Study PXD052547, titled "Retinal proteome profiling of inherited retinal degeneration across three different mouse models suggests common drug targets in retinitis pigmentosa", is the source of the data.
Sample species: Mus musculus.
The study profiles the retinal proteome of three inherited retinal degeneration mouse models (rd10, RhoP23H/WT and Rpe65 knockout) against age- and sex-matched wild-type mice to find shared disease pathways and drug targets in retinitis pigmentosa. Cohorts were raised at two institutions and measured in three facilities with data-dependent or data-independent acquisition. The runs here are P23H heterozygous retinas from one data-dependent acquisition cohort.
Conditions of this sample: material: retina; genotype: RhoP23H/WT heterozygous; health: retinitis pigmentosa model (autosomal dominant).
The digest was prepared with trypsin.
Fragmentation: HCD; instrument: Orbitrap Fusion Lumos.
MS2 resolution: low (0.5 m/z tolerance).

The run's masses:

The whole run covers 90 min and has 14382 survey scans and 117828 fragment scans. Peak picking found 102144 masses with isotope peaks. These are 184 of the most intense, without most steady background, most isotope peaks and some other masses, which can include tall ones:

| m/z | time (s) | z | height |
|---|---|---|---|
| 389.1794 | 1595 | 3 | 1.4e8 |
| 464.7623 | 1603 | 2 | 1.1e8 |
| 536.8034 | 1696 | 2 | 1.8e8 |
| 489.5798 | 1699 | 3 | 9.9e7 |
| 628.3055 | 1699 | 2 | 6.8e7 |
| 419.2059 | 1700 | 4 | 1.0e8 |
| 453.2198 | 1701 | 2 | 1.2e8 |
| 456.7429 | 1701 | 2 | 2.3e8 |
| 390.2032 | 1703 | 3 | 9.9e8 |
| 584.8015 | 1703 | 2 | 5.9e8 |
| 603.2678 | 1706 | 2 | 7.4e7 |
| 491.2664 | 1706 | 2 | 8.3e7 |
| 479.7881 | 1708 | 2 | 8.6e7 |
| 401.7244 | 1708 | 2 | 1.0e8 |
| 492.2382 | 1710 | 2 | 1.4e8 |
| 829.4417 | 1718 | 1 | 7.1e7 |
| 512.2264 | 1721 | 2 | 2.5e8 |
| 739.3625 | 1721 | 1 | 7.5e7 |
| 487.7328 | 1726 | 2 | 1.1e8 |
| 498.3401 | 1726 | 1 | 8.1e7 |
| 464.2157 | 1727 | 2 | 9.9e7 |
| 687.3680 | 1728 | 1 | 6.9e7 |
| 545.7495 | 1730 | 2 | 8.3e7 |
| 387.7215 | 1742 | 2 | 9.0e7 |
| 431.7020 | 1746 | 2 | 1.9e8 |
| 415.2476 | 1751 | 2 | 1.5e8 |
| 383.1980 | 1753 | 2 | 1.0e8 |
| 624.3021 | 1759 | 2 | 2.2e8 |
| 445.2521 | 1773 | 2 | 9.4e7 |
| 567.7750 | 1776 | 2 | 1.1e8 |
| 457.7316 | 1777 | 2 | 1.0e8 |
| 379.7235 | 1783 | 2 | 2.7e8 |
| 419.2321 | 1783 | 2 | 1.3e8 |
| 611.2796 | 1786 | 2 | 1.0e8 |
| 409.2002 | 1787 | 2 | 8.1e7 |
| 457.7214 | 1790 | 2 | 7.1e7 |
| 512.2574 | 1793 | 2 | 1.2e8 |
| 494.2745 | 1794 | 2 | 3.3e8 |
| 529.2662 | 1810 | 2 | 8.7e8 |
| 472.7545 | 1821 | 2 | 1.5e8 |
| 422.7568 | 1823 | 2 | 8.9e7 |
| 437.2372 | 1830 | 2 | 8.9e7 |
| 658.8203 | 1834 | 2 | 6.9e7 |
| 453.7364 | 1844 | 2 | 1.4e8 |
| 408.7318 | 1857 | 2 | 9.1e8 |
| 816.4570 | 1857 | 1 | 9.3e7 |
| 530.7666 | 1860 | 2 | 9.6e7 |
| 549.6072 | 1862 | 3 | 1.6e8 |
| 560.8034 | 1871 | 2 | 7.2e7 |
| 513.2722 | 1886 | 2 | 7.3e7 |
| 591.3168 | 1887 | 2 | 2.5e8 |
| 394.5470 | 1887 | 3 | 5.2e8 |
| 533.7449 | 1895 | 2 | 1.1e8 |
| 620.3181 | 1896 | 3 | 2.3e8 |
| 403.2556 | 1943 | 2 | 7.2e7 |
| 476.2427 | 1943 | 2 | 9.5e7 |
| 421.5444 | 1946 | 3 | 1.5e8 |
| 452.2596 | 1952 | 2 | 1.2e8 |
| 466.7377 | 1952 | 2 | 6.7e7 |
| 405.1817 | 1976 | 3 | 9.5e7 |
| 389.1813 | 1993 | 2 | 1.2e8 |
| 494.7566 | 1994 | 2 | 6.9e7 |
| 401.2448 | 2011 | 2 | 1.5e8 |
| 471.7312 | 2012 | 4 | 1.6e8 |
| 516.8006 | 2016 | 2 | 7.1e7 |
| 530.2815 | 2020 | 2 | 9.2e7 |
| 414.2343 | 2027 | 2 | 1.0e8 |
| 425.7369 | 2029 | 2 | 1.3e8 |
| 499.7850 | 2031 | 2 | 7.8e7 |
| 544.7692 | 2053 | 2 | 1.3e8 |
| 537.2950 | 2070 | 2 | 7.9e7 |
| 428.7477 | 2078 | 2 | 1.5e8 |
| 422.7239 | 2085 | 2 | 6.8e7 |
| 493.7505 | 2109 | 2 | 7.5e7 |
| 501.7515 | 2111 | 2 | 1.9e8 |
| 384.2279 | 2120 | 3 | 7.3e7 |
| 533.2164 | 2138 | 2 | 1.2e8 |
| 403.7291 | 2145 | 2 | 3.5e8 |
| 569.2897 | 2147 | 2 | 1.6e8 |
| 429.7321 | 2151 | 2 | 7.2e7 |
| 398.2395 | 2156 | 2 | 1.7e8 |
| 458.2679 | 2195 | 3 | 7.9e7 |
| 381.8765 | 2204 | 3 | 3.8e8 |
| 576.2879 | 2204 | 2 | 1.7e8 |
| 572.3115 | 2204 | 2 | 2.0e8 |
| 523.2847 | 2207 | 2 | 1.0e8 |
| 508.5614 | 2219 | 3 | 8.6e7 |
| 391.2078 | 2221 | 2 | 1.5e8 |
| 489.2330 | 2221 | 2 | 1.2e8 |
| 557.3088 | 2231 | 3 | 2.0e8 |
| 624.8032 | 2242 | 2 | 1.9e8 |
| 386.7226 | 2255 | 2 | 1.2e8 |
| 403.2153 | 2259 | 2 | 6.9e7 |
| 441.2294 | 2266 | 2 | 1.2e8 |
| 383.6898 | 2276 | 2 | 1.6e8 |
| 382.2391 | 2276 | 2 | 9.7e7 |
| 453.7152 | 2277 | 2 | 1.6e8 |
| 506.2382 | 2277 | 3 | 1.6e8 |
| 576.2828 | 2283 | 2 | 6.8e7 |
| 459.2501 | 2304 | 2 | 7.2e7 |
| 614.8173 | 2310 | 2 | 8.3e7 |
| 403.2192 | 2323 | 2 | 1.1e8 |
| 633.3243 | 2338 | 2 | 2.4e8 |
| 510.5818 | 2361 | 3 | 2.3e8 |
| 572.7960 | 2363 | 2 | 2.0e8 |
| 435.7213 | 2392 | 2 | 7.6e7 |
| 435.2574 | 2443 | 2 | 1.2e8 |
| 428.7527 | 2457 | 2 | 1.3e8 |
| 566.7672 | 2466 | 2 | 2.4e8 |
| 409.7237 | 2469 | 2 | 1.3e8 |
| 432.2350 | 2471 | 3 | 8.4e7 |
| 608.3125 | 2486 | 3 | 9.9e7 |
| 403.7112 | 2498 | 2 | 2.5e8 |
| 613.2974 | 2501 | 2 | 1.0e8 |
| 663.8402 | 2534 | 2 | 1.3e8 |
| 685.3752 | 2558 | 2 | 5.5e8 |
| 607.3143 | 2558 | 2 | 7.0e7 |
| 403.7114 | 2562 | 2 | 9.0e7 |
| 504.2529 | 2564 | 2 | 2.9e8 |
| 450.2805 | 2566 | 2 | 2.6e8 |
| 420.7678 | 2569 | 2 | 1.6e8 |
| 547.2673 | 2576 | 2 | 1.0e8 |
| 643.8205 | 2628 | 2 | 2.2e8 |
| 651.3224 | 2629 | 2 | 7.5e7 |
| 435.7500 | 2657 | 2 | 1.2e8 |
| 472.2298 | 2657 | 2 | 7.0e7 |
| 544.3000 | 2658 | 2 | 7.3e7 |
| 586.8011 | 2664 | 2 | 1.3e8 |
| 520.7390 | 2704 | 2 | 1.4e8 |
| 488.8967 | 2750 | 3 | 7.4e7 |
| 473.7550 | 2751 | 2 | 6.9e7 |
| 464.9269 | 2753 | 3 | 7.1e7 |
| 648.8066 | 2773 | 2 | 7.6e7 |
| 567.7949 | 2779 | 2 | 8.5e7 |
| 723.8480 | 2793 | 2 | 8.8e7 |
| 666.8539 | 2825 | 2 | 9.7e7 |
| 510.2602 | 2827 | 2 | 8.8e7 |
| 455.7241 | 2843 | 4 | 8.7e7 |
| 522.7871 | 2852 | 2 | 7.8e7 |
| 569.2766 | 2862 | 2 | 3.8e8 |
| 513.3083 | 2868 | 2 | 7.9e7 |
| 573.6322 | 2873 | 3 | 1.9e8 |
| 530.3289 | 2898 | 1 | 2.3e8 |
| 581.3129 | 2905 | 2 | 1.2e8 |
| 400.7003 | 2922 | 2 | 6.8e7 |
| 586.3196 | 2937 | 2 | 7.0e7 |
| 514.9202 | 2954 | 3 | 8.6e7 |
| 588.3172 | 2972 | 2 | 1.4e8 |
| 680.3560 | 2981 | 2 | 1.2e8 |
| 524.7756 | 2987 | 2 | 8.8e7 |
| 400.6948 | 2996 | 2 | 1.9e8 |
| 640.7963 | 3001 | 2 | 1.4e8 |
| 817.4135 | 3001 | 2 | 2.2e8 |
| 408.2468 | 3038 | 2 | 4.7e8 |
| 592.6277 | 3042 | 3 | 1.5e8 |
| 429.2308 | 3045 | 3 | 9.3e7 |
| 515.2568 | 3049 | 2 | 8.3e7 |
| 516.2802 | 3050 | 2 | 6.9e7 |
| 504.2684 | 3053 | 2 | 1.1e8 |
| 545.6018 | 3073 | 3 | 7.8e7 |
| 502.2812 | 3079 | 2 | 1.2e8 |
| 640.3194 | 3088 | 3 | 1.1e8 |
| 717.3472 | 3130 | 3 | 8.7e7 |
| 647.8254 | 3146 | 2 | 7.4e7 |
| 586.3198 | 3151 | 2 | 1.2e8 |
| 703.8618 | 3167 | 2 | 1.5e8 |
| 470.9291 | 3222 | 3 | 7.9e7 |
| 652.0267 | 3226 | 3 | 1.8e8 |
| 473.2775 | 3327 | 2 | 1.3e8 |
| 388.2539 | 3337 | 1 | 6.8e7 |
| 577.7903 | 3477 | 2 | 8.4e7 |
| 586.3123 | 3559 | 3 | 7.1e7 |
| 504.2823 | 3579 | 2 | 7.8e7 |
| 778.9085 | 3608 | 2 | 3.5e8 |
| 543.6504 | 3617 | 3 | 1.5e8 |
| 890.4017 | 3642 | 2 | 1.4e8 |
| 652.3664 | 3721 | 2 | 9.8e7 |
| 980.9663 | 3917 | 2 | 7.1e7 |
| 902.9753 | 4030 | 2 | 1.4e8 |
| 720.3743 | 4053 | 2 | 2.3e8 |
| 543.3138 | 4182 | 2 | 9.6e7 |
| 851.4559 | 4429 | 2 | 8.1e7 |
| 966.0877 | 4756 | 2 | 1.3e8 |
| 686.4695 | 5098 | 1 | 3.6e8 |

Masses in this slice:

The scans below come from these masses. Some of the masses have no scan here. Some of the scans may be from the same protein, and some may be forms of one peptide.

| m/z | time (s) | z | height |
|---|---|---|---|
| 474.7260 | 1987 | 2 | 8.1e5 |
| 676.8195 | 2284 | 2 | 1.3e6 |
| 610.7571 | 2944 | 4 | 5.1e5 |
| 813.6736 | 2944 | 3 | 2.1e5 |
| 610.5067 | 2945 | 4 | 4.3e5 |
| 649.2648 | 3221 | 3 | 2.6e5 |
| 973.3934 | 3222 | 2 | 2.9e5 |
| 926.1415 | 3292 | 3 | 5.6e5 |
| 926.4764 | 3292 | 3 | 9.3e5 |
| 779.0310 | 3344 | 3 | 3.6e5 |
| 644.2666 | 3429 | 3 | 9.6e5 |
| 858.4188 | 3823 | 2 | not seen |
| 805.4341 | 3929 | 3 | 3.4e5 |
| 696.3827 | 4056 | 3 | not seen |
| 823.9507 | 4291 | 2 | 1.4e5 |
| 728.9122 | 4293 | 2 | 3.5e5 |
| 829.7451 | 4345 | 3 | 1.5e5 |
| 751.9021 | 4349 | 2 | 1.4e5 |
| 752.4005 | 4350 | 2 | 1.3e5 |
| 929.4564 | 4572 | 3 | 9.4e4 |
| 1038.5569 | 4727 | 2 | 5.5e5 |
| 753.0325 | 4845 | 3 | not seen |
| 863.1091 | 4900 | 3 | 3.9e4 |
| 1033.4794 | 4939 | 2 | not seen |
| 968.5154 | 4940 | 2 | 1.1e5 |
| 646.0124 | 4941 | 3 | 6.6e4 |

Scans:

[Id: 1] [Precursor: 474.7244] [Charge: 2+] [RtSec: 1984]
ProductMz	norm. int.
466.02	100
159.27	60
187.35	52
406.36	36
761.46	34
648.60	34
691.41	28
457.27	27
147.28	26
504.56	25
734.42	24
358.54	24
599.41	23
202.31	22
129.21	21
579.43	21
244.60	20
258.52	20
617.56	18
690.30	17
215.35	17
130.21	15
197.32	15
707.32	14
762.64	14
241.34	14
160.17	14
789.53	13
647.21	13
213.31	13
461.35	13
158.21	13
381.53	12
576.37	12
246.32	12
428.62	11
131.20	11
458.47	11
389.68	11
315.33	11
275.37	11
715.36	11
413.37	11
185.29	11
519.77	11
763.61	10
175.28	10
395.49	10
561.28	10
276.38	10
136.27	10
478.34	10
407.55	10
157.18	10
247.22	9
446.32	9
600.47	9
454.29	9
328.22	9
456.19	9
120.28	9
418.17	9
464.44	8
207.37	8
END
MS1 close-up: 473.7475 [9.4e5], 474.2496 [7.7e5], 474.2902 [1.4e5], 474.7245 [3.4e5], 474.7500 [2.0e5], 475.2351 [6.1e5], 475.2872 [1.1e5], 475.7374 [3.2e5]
Top hit: QEDGIC(cam)VK
Estimated probability: 0.99
Not ruled out: none close
Source protein: Protein disulfide isomerase Creld1 (Creld1, Q91XD7)
Ion assignments: 466.02 [precursor-H2O^2] | 406.36 [y3] | 691.41 [y6] | 147.28 [y1] | 129.21 [y1-H2O] | 241.34 [b2-NH3] | 576.37 [y5] | 246.32 [y2] | 407.55 [y3 isotope]

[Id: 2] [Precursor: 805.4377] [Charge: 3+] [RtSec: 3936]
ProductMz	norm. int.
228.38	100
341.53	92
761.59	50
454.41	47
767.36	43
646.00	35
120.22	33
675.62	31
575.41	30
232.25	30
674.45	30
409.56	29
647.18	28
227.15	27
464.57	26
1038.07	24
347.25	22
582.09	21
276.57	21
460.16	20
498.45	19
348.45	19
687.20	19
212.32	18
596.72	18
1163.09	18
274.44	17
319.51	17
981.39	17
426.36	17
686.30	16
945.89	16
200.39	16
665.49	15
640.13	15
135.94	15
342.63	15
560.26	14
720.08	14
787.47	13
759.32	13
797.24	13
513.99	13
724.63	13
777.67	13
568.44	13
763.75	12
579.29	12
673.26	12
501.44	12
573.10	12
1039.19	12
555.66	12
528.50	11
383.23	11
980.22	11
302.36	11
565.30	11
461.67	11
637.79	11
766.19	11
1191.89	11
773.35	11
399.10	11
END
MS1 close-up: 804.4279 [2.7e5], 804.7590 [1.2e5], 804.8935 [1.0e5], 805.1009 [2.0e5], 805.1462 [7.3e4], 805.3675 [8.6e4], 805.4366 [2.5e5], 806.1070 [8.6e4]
Top hit: unidentified

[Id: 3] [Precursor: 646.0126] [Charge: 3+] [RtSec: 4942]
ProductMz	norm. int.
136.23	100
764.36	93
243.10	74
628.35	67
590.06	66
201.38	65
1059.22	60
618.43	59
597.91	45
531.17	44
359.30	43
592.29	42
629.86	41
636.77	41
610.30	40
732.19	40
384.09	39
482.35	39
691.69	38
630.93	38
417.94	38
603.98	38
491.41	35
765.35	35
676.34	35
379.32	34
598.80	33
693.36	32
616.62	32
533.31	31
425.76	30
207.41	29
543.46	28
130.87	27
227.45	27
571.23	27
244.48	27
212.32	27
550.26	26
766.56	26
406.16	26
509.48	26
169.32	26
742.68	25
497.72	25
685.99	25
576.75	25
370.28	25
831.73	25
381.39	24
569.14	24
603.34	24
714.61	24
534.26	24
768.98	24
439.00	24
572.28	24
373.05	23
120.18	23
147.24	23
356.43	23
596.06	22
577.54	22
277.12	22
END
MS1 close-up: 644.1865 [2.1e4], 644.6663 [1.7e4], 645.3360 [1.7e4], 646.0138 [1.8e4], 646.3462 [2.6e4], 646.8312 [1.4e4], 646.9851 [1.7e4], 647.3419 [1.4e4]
Top hit: GGKAVANYDSVEAGEKLVK picked at isotope +1
Estimated probability: 0.98
Not ruled out: none close
Source protein: Peroxisomal multifunctional enzyme type 2 (Hsd17b4, P51660)
Ion assignments: 243.10 [b3] | 359.30 [y3] | 482.35 [b10^2] | 381.39 [b8^2] | 439.00 [b9^2] | 596.06 [b12^2]

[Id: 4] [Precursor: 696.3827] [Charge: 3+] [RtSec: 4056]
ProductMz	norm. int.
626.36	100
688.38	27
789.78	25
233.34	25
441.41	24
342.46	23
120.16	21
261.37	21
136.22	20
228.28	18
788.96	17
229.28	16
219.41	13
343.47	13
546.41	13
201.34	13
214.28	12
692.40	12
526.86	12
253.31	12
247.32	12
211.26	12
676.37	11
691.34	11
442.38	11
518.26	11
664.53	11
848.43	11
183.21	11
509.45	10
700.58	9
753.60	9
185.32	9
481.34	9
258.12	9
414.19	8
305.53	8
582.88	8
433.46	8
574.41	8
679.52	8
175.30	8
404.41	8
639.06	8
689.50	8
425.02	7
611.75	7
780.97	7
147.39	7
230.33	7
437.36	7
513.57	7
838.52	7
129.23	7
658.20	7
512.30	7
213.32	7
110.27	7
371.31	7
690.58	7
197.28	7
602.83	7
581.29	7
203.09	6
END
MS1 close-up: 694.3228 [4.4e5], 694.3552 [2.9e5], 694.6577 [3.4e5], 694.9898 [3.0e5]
Top hit: EKVPGKLGGSVLGLSM(ox)EEIK
Estimated probability: 0.45
Not ruled out: none close
Source protein: Tubulin polyglutamylase TTLL5 (Ttll5, Q8CHB8), if the peptide is right
Ion assignments: 788.96 [y15^2] | 526.86 [b11^2] | 518.26 [y4] | 848.43 [y7-NH3 or b9-H2O] | 258.12 [b2] | 838.52 [a9] | 371.31 [y3-H2O]

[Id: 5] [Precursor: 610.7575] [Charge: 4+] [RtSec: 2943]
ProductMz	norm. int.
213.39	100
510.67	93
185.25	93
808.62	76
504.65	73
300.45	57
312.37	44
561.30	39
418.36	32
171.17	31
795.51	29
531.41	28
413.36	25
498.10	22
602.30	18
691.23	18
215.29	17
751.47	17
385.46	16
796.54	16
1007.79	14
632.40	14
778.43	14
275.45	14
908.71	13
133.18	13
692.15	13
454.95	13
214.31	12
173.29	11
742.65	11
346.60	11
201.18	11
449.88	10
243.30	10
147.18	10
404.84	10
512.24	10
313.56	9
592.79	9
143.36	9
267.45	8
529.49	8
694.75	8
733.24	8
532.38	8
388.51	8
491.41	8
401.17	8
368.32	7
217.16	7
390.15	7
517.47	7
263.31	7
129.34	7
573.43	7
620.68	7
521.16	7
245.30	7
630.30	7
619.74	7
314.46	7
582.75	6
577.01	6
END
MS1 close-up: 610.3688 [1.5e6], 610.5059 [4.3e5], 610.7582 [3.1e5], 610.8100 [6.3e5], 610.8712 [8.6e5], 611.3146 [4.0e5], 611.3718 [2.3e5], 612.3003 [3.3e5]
Top hit: EDHKGVMMELSEDC(cam)SC(cam)IQDR picked at isotope +1
Estimated probability: 0.85
Not ruled out: none close
Source protein: Gamma-crystallin C (Crygc, Q61597)
Ion assignments: 418.36 [y3] | 531.41 [y4] | 691.23 [y5] | 751.47 [b13^2] | 778.43 [y6] | 742.65 [b13-H2O^2] | 529.49 [b9^2] | 532.38 [y4 isotope] | 217.16 [a2] | 245.30 [b2] | 577.01 [b10-H2O^2]

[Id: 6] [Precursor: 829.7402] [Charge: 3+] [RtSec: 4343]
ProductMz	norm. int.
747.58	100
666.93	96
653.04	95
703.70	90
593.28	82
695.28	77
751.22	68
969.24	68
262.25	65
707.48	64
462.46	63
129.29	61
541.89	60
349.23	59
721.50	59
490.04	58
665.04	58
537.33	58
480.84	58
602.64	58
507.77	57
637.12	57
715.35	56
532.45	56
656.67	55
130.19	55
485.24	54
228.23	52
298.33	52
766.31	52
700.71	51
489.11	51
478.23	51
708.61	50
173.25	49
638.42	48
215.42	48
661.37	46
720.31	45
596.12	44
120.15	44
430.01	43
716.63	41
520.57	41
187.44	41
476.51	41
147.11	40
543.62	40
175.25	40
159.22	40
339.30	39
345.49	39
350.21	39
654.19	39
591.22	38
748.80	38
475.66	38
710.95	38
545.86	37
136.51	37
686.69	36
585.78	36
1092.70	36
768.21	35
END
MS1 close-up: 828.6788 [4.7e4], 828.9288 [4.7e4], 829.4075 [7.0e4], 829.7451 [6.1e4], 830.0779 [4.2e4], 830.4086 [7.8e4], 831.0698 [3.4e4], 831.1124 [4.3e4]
Top hit: VKEYQVETIVDTLC(cam)TN(deam)MLSDK
Estimated probability: 0.90
Not ruled out: none close
Source protein: Cullin-associated NEDD8-dissociated protein 1 (Cand1, Q6ZQ38)
Ion assignments: 747.58 [b6] | 653.04 [b11^2] | 703.70 [b12^2] | 593.28 [y5] | 262.25 [y2] | 462.46 [y4] | 349.23 [y3] | 228.23 [b2] | 147.11 [y1]

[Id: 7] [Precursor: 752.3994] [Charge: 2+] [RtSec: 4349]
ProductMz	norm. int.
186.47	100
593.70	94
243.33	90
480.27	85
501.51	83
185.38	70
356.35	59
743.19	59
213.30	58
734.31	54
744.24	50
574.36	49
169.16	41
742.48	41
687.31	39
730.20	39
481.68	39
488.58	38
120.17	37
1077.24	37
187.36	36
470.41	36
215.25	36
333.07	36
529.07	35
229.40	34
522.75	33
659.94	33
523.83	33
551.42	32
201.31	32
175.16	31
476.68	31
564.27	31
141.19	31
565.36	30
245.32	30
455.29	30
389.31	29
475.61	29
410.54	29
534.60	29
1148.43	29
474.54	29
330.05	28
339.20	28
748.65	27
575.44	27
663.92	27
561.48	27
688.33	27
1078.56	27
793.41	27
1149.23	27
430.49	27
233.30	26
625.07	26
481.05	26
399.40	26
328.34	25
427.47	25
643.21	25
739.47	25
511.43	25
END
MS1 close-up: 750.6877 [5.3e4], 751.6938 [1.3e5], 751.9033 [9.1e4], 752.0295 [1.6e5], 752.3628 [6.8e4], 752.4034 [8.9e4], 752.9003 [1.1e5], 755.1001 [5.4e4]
Top hit: NAGLAFIELVN(deam)EGR
Estimated probability: 0.50
Not ruled out: none close
Source protein: Lipopolysaccharide-responsive and beige-like anchor protein (Lrba, Q9ESE1), if the peptide is right
Ion assignments: 243.33 [b3] | 356.35 [b4] | 743.19 [precursor-H2O^2] | 574.36 [b6] | 169.16 [b2-NH3] | 687.31 [b7] | 120.17 [immonium F] | 215.25 [a3] | 659.94 [y12^2] | 175.16 [y1] | 339.20 [b4-NH3] | 399.40 [a5] | 328.34 [a4] | 427.47 [b5]

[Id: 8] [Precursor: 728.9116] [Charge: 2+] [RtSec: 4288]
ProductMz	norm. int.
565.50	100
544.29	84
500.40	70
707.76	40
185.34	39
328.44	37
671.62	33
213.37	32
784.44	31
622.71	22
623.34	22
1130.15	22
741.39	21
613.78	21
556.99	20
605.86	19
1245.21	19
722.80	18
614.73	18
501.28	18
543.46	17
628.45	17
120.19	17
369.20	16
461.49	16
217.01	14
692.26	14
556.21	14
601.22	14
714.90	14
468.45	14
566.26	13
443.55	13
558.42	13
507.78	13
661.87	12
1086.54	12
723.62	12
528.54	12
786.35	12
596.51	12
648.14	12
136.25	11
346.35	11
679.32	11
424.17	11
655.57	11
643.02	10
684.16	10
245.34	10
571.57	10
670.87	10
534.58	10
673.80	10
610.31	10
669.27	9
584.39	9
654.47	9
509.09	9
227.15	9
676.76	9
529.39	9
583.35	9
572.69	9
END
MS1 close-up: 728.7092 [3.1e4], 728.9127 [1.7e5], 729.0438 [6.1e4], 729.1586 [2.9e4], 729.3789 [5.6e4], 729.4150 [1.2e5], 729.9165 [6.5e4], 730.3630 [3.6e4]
Top hit: WQKTGNAVRAIGR
Estimated probability: 0.95
Not ruled out: none close
Source protein: Myosin light chain kinase, smooth muscle (Mylk, Q6PDN3)
Ion assignments: 544.29 [b4] | 671.62 [y6] | 601.22 [b5] | 507.78 [y10^2] | 786.35 [b7] | 584.39 [b5-NH3] | 654.47 [y6-NH3] | 583.35 [b5-H2O]

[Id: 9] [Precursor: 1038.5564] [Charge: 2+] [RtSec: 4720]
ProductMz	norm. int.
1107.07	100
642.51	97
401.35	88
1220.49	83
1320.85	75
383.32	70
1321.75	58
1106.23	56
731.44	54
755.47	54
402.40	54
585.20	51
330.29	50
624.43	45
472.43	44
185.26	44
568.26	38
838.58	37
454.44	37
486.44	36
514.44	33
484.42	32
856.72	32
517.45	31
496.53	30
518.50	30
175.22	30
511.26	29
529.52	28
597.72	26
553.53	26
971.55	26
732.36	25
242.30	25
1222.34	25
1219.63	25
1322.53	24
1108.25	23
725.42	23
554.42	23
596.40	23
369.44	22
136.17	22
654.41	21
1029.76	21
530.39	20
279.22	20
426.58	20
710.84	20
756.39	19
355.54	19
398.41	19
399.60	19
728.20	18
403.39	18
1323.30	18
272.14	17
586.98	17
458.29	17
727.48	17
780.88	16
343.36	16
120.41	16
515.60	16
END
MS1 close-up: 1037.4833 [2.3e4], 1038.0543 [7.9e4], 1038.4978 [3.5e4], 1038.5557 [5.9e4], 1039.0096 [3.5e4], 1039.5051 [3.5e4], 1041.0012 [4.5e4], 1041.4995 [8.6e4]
Top hit: ALSEIAGITLPYDTLDQVR picked at isotope +1
Estimated probability: 0.90
Not ruled out: none close
Source protein: NADH-ubiquinone oxidoreductase 75 kDa subunit, mitochondrial (Ndufs1, Q91VD9)
Ion assignments: 642.51 [b7] | 401.35 [b4] | 1320.85 [y11] | 383.32 [b4-H2O] | 1321.75 [y11 isotope] | 731.44 [y6] | 755.47 [b8] | 402.40 [y3] | 624.43 [b7-H2O] | 185.26 [b2] | 486.44 [a5] | 514.44 [b5] | 856.72 [b9] | 517.45 [y4] | 175.22 [y1] | 732.36 [y6 isotope] | 1219.63 [y10] | 136.17 [immonium Y] | 756.39 [b8 isotope] | 403.39 [y3 isotope] | 727.48 [a8]

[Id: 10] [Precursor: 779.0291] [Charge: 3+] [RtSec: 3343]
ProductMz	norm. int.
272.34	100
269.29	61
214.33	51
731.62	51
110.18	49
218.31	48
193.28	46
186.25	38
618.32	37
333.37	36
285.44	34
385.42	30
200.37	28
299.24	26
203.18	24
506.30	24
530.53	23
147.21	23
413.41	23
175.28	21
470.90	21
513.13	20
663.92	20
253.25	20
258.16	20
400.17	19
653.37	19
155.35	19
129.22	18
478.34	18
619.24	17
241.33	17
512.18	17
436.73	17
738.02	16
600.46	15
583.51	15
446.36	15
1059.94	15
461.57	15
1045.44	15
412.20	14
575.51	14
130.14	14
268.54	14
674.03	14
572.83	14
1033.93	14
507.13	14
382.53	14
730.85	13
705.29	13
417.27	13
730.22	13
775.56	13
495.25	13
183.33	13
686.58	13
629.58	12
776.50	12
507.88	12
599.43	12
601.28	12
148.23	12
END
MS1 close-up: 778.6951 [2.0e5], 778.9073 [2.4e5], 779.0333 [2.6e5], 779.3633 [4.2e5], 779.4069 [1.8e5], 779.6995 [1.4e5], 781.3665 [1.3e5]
Top hit: HMMAFIEQEANEKAEEIDAK picked at isotope +1
Estimated probability: 0.60
Not ruled out: HMMAFIEQ(deam)EANEKAEEIDAK 0.20; HMMAFIEQEAN(deam)EKAEEIDAK 0.05
Source protein: V-type proton ATPase subunit E 1 (Atp6v1e1, P50518) (or a close relative)
Ion assignments, taking the likeliest candidate: 269.29 [b2] | 731.62 [b6] | 110.18 [immonium H] | 218.31 [y2] | 618.32 [b5] | 333.37 [y3] | 147.21 [y1] | 129.22 [y1-H2O] | 619.24 [b5 isotope] | 241.33 [a2] | 738.02 [y13^2] | 600.46 [b5-H2O or y11-H2O^2] | 446.36 [y4] | 575.51 [y5] | 674.03 [y12^2] | 1033.93 [y18^2] | 775.56 [y7]

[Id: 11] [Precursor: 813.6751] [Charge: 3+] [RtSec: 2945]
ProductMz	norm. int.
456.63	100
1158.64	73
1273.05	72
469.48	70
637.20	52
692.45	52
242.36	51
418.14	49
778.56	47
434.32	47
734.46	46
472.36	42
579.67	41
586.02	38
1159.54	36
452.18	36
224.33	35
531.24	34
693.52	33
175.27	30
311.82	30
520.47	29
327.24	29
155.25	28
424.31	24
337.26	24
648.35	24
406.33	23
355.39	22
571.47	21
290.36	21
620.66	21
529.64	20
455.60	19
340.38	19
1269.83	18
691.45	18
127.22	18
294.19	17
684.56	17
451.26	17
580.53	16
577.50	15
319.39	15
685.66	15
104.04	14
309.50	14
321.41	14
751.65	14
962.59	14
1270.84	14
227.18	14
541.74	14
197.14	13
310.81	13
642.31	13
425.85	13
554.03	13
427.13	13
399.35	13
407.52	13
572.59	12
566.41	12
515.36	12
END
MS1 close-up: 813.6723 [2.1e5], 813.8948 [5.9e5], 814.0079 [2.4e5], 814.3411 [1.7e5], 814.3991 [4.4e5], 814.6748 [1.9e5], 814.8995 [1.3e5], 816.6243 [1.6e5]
Top hit: EDHKGVMMELSEDC(cam)SC(cam)IQDR
Estimated probability: 0.99
Not ruled out: none close
Source protein: Gamma-crystallin C (Crygc, Q61597)
Ion assignments: 637.20 [b16^3] | 418.14 [y3] | 778.56 [y6] | 586.02 [b10^2] | 531.24 [y4] | 175.27 [y1] | 648.35 [b6-H2O] | 290.36 [y2] | 529.64 [b9^2] | 691.45 [y5] | 104.04 [immonium M] | 751.65 [b13^2] | 227.18 [b2-H2O] | 399.35 [b7^2]

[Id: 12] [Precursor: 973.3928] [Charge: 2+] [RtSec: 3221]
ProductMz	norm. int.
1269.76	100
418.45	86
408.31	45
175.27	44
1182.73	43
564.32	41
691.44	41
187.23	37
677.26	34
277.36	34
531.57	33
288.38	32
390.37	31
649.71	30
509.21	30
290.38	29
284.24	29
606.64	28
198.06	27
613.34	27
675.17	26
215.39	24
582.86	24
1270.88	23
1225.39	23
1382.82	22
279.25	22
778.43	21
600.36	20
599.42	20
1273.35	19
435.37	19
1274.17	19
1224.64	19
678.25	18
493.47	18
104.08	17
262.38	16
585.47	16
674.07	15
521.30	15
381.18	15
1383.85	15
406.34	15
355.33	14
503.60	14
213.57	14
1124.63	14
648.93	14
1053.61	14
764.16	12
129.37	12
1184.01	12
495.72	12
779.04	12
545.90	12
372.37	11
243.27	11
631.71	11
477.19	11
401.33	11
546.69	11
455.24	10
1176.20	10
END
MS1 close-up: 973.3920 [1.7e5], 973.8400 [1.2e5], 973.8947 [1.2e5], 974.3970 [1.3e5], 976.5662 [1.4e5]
Against scan 11, the neutral mass is about 493.23 Da lighter. Shared peaks include that scan's y1, y2, y3, y4, y5 and y6.
Top hit: GVMM(ox)ELSEDC(cam)SC(cam)IQDR
Estimated probability: 0.90
Not ruled out: GVM(ox)MELSEDC(cam)SC(cam)IQDR 0.05
The fragments leave the site open.
Source protein: Gamma-crystallin C (Crygc, Q61597)
Ion assignments, taking the likeliest candidate: 1269.76 [y10] | 418.45 [y3] | 175.27 [y1] | 1182.73 [y9] | 564.32 [b5] | 691.44 [y5] | 677.26 [b6] | 531.57 [y4] | 288.38 [b3] | 290.38 [y2] | 1270.88 [y10 isotope] | 1382.82 [y11] | 778.43 [y6] | 435.37 [b4] | 678.25 [b6 isotope] | 104.08 [immonium M] | 1383.85 [y11 isotope] | 1053.61 [y8] | 129.37 [a2] | 401.33 [y3-NH3]

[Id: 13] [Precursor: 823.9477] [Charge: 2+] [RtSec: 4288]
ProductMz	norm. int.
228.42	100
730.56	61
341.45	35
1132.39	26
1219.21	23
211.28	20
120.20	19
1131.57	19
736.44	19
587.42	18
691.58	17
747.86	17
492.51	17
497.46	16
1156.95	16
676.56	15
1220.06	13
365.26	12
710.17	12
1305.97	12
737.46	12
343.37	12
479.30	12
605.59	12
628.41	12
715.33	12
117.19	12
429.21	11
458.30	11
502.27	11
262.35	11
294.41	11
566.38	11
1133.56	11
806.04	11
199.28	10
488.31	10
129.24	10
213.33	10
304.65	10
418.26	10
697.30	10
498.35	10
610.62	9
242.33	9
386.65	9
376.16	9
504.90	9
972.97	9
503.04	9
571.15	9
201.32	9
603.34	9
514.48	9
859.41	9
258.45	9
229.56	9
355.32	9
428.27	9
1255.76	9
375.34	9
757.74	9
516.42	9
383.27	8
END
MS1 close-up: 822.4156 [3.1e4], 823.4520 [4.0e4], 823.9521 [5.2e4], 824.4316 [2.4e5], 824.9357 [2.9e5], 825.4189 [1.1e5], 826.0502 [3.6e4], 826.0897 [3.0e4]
Top hit: VQLSSPGQLFTALER picked at isotope +1
Estimated probability: 0.90
Not ruled out: none close
Source protein: Alpha-mannosidase 2C1 (Man2c1, Q91W89)
Ion assignments: 228.42 [b2] | 341.45 [b3] | 211.28 [b2-NH3] | 120.20 [immonium F] | 736.44 [y6] | 497.46 [b5-H2O] | 710.17 [y13^2] | 1305.97 [y12] | 488.31 [y4] | 428.27 [b4]

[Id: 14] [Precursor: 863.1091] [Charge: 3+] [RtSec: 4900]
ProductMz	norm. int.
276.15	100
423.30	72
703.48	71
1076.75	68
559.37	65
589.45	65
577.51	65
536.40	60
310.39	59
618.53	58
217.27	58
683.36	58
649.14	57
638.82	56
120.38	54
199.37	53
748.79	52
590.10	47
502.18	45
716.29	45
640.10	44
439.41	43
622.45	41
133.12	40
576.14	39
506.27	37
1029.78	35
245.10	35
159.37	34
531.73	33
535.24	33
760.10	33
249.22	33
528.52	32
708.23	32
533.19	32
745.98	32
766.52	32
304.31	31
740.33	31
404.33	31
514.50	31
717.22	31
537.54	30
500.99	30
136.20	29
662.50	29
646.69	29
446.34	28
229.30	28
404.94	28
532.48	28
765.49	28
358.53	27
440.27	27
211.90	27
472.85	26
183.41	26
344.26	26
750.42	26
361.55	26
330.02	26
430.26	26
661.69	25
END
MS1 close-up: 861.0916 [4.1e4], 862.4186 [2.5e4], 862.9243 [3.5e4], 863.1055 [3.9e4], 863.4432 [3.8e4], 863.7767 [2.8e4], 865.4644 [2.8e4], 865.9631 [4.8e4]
Top hit: DGHLLFGQVPLVEIDGMM(ox)LTQTR picked at isotope +1
Estimated probability: 0.85
Not ruled out: none close
Source protein: Glutathione S-transferase A4 (Gsta4, P24472)
Ion assignments: 276.15 [y2] | 423.30 [b4] | 703.48 [b13^2] | 589.45 [b11^2] | 536.40 [b5] | 618.53 [y5] | 683.36 [b6] | 638.82 [b12^2] | 120.38 [immonium F] | 760.10 [b14^2] | 740.33 [b7] | 404.33 [y3] | 765.49 [y6]

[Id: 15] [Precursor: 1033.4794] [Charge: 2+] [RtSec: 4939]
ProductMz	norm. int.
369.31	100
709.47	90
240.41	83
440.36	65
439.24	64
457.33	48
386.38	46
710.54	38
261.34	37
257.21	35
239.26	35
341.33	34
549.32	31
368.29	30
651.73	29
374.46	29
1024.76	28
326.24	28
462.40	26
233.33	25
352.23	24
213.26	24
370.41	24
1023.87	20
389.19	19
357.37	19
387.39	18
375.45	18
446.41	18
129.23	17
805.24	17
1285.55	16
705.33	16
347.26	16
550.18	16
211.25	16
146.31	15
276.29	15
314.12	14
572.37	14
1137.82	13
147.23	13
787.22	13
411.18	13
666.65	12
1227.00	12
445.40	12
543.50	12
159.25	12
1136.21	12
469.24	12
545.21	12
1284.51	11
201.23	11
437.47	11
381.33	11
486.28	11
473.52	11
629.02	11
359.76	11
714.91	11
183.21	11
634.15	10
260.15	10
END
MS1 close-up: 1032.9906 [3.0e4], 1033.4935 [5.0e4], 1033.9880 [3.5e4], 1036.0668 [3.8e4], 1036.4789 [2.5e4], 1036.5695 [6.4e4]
Top hit: QQEAPDLFQ(deam)WLC(cam)SDSLK
Estimated probability: 0.95
Not ruled out: none close
Source protein: Protein disulfide isomerase Creld1 (Creld1, Q91XD7)
Ion assignments: 369.31 [b3-NH3] | 709.47 [y6] | 440.36 [b4-NH3] | 439.24 [b4-H2O] | 457.33 [b4] | 386.38 [b3] | 710.54 [y6 isotope] | 257.21 [b2] | 239.26 [b2-H2O] | 549.32 [y5] | 368.29 [b3-H2O] | 1024.76 [precursor-H2O^2] | 462.40 [y4] | 370.41 [b3-NH3 isotope] | 129.23 [y1-H2O] | 347.26 [y3] | 147.23 [y1] | 445.40 [y4-NH3] | 159.25 [immonium W]

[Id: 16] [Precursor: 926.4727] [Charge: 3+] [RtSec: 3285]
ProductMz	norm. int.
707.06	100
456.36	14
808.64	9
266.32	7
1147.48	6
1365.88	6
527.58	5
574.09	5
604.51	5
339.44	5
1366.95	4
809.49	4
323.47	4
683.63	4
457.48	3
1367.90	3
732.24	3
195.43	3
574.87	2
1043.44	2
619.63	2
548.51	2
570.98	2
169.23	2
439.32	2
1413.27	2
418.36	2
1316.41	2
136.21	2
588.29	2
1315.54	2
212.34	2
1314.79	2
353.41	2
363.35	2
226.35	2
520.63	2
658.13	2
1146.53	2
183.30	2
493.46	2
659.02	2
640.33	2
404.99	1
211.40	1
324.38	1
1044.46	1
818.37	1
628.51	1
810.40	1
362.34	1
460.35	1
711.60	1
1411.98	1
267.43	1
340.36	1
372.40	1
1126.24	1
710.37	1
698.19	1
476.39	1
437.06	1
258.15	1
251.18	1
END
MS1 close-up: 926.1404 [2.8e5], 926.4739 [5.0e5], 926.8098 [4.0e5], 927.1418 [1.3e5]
Top hit: YSEATEHPGAPPQPPAPLQPALAPPSR picked at isotope +1
Estimated probability: 0.55
Not ruled out: YSEATEHPGAPPQPPAPLQ(deam)PALAPPSR 0.25; YSEATEHPGAPPQ(deam)PPAPLQPALAPPSR 0.05
Source protein: Microtubule-associated protein 6 (Map6, Q7TSJ2)
Ion assignments, taking the likeliest candidate: 456.36 [y4] | 808.64 [y8] | 1365.88 [b13] | 527.58 [y5] | 574.09 [y11^2] | 1366.95 [b13 isotope] | 809.49 [y8 isotope] | 683.63 [b13^2] | 457.48 [y4 isotope] | 732.24 [b14^2] | 1043.44 [b10] | 619.63 [b12^2] | 570.98 [b11^2] | 439.32 [y4-NH3] | 1044.46 [b10 isotope]

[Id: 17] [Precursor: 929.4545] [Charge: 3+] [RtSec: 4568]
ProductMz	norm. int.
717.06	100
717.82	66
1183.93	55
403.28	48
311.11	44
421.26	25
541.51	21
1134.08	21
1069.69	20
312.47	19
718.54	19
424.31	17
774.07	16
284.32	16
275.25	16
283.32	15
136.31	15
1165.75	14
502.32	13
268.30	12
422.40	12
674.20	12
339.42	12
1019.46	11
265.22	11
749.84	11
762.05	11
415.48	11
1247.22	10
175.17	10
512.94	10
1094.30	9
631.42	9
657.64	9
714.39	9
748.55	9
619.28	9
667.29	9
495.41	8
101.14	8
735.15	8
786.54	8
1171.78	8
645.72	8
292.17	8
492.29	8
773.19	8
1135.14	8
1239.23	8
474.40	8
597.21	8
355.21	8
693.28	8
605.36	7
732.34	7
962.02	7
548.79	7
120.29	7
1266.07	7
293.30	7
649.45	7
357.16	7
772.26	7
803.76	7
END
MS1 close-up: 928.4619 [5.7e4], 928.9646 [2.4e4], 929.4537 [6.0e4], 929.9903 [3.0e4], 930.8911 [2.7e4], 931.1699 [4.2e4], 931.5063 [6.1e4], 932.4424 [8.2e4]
Top hit: EYQVETIVDTLC(cam)TNMLSDKEQ(deam)LR
Estimated probability: 0.80
Not ruled out: none close
Source protein: Cullin-associated NEDD8-dissociated protein 1 (Cand1, Q6ZQ38), if the peptide is right
Ion assignments: 1183.93 [y20^2] | 403.28 [b3-H2O] | 421.26 [b3] | 1134.08 [y19^2] | 1069.69 [y18^2] | 275.25 [b2-H2O] | 136.31 [immonium Y] | 502.32 [b4-H2O] | 674.20 [y5] | 1019.46 [y17^2] | 265.22 [a2] | 175.17 [y1] | 748.55 [y12^2] | 495.41 [y8^2] | 492.29 [a4] | 732.34 [b6-H2O] | 649.45 [b5] | 772.26 [y6-NH3]

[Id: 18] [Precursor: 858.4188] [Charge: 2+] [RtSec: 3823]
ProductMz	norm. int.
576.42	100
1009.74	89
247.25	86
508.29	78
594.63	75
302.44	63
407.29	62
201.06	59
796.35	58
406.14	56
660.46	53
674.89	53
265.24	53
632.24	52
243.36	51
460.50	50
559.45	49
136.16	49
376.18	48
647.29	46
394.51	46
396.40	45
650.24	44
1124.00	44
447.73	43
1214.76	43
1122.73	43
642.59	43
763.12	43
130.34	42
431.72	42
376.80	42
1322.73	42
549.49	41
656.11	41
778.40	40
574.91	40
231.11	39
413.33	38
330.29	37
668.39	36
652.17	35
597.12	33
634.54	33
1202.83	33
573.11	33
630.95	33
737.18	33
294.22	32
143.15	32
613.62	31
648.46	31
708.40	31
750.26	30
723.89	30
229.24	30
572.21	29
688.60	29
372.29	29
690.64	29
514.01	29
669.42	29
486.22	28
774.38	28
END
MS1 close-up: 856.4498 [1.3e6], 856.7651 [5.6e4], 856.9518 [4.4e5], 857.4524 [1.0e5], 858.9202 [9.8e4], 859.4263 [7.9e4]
Top hit: YTEAEIAAAC(cam)QTFLK
Estimated probability: 0.99
Not ruled out: none close
Source protein: Alpha-ketoglutarate-dependent dioxygenase FTO (Fto, Q8BGW1)
Ion assignments: 576.42 [b5-H2O] | 1009.74 [y9] | 247.25 [b2-H2O] | 508.29 [y4] | 407.29 [y3] | 796.35 [y6] | 265.24 [b2] | 376.18 [b3-H2O] | 1122.73 [y10] | 1322.73 [y12] | 778.40 [b7]

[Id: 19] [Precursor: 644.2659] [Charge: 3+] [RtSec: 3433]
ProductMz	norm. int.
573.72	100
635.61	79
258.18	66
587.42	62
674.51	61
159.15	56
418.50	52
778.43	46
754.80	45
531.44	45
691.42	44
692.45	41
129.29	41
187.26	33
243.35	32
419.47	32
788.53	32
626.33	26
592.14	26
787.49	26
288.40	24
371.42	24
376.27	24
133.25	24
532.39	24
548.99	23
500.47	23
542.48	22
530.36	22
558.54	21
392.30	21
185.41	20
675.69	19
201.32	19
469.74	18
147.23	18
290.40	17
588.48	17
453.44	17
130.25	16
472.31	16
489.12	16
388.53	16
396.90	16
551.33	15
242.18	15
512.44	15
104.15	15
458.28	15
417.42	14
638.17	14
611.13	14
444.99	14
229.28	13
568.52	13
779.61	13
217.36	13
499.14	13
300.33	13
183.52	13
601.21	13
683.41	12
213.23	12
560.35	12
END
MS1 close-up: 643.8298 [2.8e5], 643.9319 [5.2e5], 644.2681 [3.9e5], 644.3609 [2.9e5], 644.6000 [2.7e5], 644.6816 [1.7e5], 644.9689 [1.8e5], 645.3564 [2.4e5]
Top hit: GVMMELSEDC(cam)SC(cam)IQDR picked at isotope +1
Estimated probability: 0.90
Not ruled out: none close
Source protein: Gamma-crystallin C (Crygc, Q61597)
Ion assignments: 635.61 [y10^2] | 418.50 [y3] | 778.43 [y6] | 531.44 [y4] | 691.42 [y5] | 129.29 [a2] | 592.14 [y9^2] | 288.40 [b3] | 530.36 [b5-H2O] | 290.40 [y2] | 104.15 [immonium M] | 779.61 [y6 isotope]

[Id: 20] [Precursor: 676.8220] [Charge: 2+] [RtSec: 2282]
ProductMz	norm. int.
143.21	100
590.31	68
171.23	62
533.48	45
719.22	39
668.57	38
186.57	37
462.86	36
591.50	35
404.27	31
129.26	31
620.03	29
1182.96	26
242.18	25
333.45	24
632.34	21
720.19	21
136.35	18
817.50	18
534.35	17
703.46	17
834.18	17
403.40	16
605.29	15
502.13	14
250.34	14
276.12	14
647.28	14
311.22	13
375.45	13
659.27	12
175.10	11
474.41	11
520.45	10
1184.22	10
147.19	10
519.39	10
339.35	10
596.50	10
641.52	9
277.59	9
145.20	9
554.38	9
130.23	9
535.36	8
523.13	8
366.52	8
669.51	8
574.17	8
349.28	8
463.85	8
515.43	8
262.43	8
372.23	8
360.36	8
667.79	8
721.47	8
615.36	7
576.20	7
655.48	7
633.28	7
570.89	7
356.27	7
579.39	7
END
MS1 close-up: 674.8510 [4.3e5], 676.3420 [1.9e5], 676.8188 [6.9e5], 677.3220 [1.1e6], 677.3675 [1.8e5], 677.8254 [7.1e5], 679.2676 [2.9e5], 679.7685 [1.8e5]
Top hit: AVANYDSVEAGEK
Estimated probability: 0.99
Not ruled out: none close
Source protein: Peroxisomal multifunctional enzyme type 2 (Hsd17b4, P51660)
Ion assignments: 143.21 [a2] | 171.23 [b2] | 533.48 [y5] | 719.22 [y7] | 404.27 [y4] | 129.26 [y1-H2O] | 242.18 [b3] | 333.45 [y3] | 632.34 [y6] | 720.19 [y7 isotope] | 136.35 [immonium Y] | 817.50 [y8-NH3] | 534.35 [y5 isotope] | 703.46 [b7-H2O] | 834.18 [y8] | 502.13 [b5-NH3] | 276.12 [y2] | 147.19 [y1] | 519.39 [b5] | 339.35 [b4-NH3] | 641.52 [y12^2] | 360.36 [y7^2] | 667.79 [precursor-H2O^2] | 721.47 [b7] | 615.36 [y6-NH3] | 633.28 [y6 isotope] | 356.27 [b4]

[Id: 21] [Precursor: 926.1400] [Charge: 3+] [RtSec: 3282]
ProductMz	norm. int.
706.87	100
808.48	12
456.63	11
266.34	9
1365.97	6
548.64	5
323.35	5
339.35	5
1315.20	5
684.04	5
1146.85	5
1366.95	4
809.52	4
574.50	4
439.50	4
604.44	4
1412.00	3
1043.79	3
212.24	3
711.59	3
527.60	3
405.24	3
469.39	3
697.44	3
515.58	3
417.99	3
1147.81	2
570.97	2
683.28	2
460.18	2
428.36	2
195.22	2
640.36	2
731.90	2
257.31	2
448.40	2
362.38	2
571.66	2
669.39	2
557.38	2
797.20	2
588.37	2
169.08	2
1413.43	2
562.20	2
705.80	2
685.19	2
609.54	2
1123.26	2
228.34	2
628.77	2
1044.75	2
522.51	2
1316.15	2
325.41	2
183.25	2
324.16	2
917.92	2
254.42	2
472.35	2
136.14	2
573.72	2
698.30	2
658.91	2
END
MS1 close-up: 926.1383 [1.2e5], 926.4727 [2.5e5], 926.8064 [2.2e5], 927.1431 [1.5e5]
Top hit: YSEATEHPGAPPQPPAPLQPALAPPSR
Estimated probability: 0.90
Not ruled out: none close
Source protein: Microtubule-associated protein 6 (Map6, Q7TSJ2)
Ion assignments: 706.87 [y14^2] | 808.48 [y8] | 456.63 [y4] | 1365.97 [b13] | 1315.20 [y13] | 1146.85 [y11] | 1366.95 [b13 isotope] | 809.52 [y8 isotope] | 439.50 [y4-NH3] | 1412.00 [y14] | 1043.79 [b10] | 711.59 [y7] | 527.60 [y5] | 1147.81 [y11 isotope] | 570.97 [b11^2] | 362.38 [b3-H2O] | 1044.75 [b10 isotope] | 1316.15 [y13 isotope]

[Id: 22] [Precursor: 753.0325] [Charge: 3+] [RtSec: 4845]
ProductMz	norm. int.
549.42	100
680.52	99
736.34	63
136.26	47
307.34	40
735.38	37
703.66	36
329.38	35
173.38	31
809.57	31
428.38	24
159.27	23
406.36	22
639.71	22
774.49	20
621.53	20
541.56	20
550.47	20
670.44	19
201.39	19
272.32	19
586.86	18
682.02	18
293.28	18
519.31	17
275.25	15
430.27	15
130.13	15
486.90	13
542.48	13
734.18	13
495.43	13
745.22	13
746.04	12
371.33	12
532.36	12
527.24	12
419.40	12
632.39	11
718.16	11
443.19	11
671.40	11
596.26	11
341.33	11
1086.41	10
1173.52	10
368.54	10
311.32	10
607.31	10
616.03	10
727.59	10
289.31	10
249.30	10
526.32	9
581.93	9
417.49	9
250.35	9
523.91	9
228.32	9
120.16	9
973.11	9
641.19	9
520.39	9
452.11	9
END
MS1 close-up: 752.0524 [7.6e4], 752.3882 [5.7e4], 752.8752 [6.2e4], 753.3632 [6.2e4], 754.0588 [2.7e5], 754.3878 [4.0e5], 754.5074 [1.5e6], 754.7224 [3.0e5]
Top hit: SLQVLEGC(cam)WVLYEMPNYR
Estimated probability: 0.99
Not ruled out: none close
Source protein: Gamma-crystallin C (Crygc, Q61597)
Ion assignments: 549.42 [y4] | 680.52 [y5] | 136.26 [immonium Y] | 329.38 [b3] | 173.38 [a2] | 809.57 [y6] | 428.38 [b4] | 159.27 [immonium W] | 541.56 [b5] | 550.47 [y4 isotope] | 670.44 [b6] | 201.39 [b2] | 486.90 [y7^2] | 671.40 [b6 isotope] | 311.32 [b3-H2O] | 727.59 [b7]

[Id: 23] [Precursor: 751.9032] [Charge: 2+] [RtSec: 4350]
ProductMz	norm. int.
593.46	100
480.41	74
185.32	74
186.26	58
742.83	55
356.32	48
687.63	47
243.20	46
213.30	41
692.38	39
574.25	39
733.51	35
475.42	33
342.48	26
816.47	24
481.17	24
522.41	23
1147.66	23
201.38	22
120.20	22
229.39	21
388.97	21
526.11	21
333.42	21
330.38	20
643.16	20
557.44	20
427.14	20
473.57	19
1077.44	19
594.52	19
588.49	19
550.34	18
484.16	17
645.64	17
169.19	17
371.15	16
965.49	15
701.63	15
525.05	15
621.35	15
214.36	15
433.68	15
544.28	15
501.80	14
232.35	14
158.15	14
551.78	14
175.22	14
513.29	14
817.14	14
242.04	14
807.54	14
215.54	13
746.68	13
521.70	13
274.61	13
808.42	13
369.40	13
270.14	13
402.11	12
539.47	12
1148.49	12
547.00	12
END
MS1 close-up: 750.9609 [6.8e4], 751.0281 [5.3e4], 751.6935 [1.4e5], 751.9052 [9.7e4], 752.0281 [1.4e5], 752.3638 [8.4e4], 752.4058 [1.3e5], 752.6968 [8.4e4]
Top hit: NAGLAFIELVNEGR
Estimated probability: 0.99
Not ruled out: none close
Source protein: Lipopolysaccharide-responsive and beige-like anchor protein (Lrba, Q9ESE1)
Ion assignments: 742.83 [precursor-H2O^2] | 356.32 [b4] | 687.63 [y6 or b7] | 243.20 [b3] | 574.25 [y5 or b6] | 475.42 [y4] | 816.47 [y7 or b8] | 1147.66 [y10] | 120.20 [immonium F] | 557.44 [b6-NH3 or y5-NH3] | 427.14 [b5] | 169.19 [b2-NH3] | 232.35 [y2] | 158.15 [a2 or y1-NH3] | 175.22 [y1] | 1148.49 [y10 isotope]

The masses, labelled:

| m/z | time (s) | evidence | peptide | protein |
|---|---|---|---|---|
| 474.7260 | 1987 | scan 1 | QEDGIC(cam)VK | Creld1 |
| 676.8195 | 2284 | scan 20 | AVANYDSVEAGEK | Hsd17b4 |
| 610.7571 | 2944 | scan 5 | EDHKGVMMELSEDC(cam)SC(cam)IQDR picked at isotope +1 | Crygc |
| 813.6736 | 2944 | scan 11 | EDHKGVMMELSEDC(cam)SC(cam)IQDR | Crygc |
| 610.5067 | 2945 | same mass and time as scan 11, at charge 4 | EDHKGVMMELSEDC(cam)SC(cam)IQDR | Crygc |
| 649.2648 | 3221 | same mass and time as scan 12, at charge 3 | GVMM(ox)ELSEDC(cam)SC(cam)IQDR (site uncertain) | Crygc |
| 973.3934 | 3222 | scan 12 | GVMM(ox)ELSEDC(cam)SC(cam)IQDR (site uncertain) | Crygc |
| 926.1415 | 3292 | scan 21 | YSEATEHPGAPPQPPAPLQPALAPPSR | Map6 |
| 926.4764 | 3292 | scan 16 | YSEATEHPGAPPQPPAPLQPALAPPSR picked at isotope +1 (modification uncertain) | Map6 |
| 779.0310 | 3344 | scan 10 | HMMAFIEQEANEKAEEIDAK picked at isotope +1 (modification uncertain) | Atp6v1e1 (or a close relative) |
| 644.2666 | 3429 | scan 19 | GVMMELSEDC(cam)SC(cam)IQDR picked at isotope +1 | Crygc |
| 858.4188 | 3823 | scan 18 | YTEAEIAAAC(cam)QTFLK | Fto |
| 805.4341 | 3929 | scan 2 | unlabelled | - |
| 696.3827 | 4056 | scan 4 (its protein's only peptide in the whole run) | EKVPGKLGGSVLGLSM(ox)EEIK (only a guess) | Ttll5, if the peptide is right (rests on one peptide) |
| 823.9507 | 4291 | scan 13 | VQLSSPGQLFTALER picked at isotope +1 | Man2c1 |
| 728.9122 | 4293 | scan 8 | WQKTGNAVRAIGR | Mylk |
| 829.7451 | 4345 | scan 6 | VKEYQVETIVDTLC(cam)TN(deam)MLSDK | Cand1 |
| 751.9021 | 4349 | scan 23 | NAGLAFIELVNEGR | Lrba |
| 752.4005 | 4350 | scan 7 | NAGLAFIELVN(deam)EGR (uncertain) | Lrba, if the peptide is right |
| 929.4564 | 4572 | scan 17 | EYQVETIVDTLC(cam)TNMLSDKEQ(deam)LR (uncertain) | Cand1, if the peptide is right |
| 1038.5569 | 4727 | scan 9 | ALSEIAGITLPYDTLDQVR picked at isotope +1 | Ndufs1 |
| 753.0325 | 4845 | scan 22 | SLQVLEGC(cam)WVLYEMPNYR | Crygc |
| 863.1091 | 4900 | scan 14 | DGHLLFGQVPLVEIDGMM(ox)LTQTR picked at isotope +1 | Gsta4 |
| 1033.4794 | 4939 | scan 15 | QQEAPDLFQ(deam)WLC(cam)SDSLK | Creld1 |
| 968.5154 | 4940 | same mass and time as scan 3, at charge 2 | GGKAVANYDSVEAGEKLVK picked at isotope +1 | Hsd17b4 |
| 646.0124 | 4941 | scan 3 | GGKAVANYDSVEAGEKLVK picked at isotope +1 | Hsd17b4 |

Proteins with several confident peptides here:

- Scans 1 and 15: 2 peptides of Protein disulfide isomerase Creld1 (Creld1, Q91XD7). These scans cover residues 124-140 and 338-345 of its 420 residues.
- Scans 3 and 20: 2 peptides of Peroxisomal multifunctional enzyme type 2 (Hsd17b4, P51660). These scans cover residues 66-84 of its 735 residues.
- Scans 5, 11, 12, 19 and 22: 3 peptides of Gamma-crystallin C (Crygc, Q61597). These scans cover residues 96-115 and 123-140 of its 174 residues.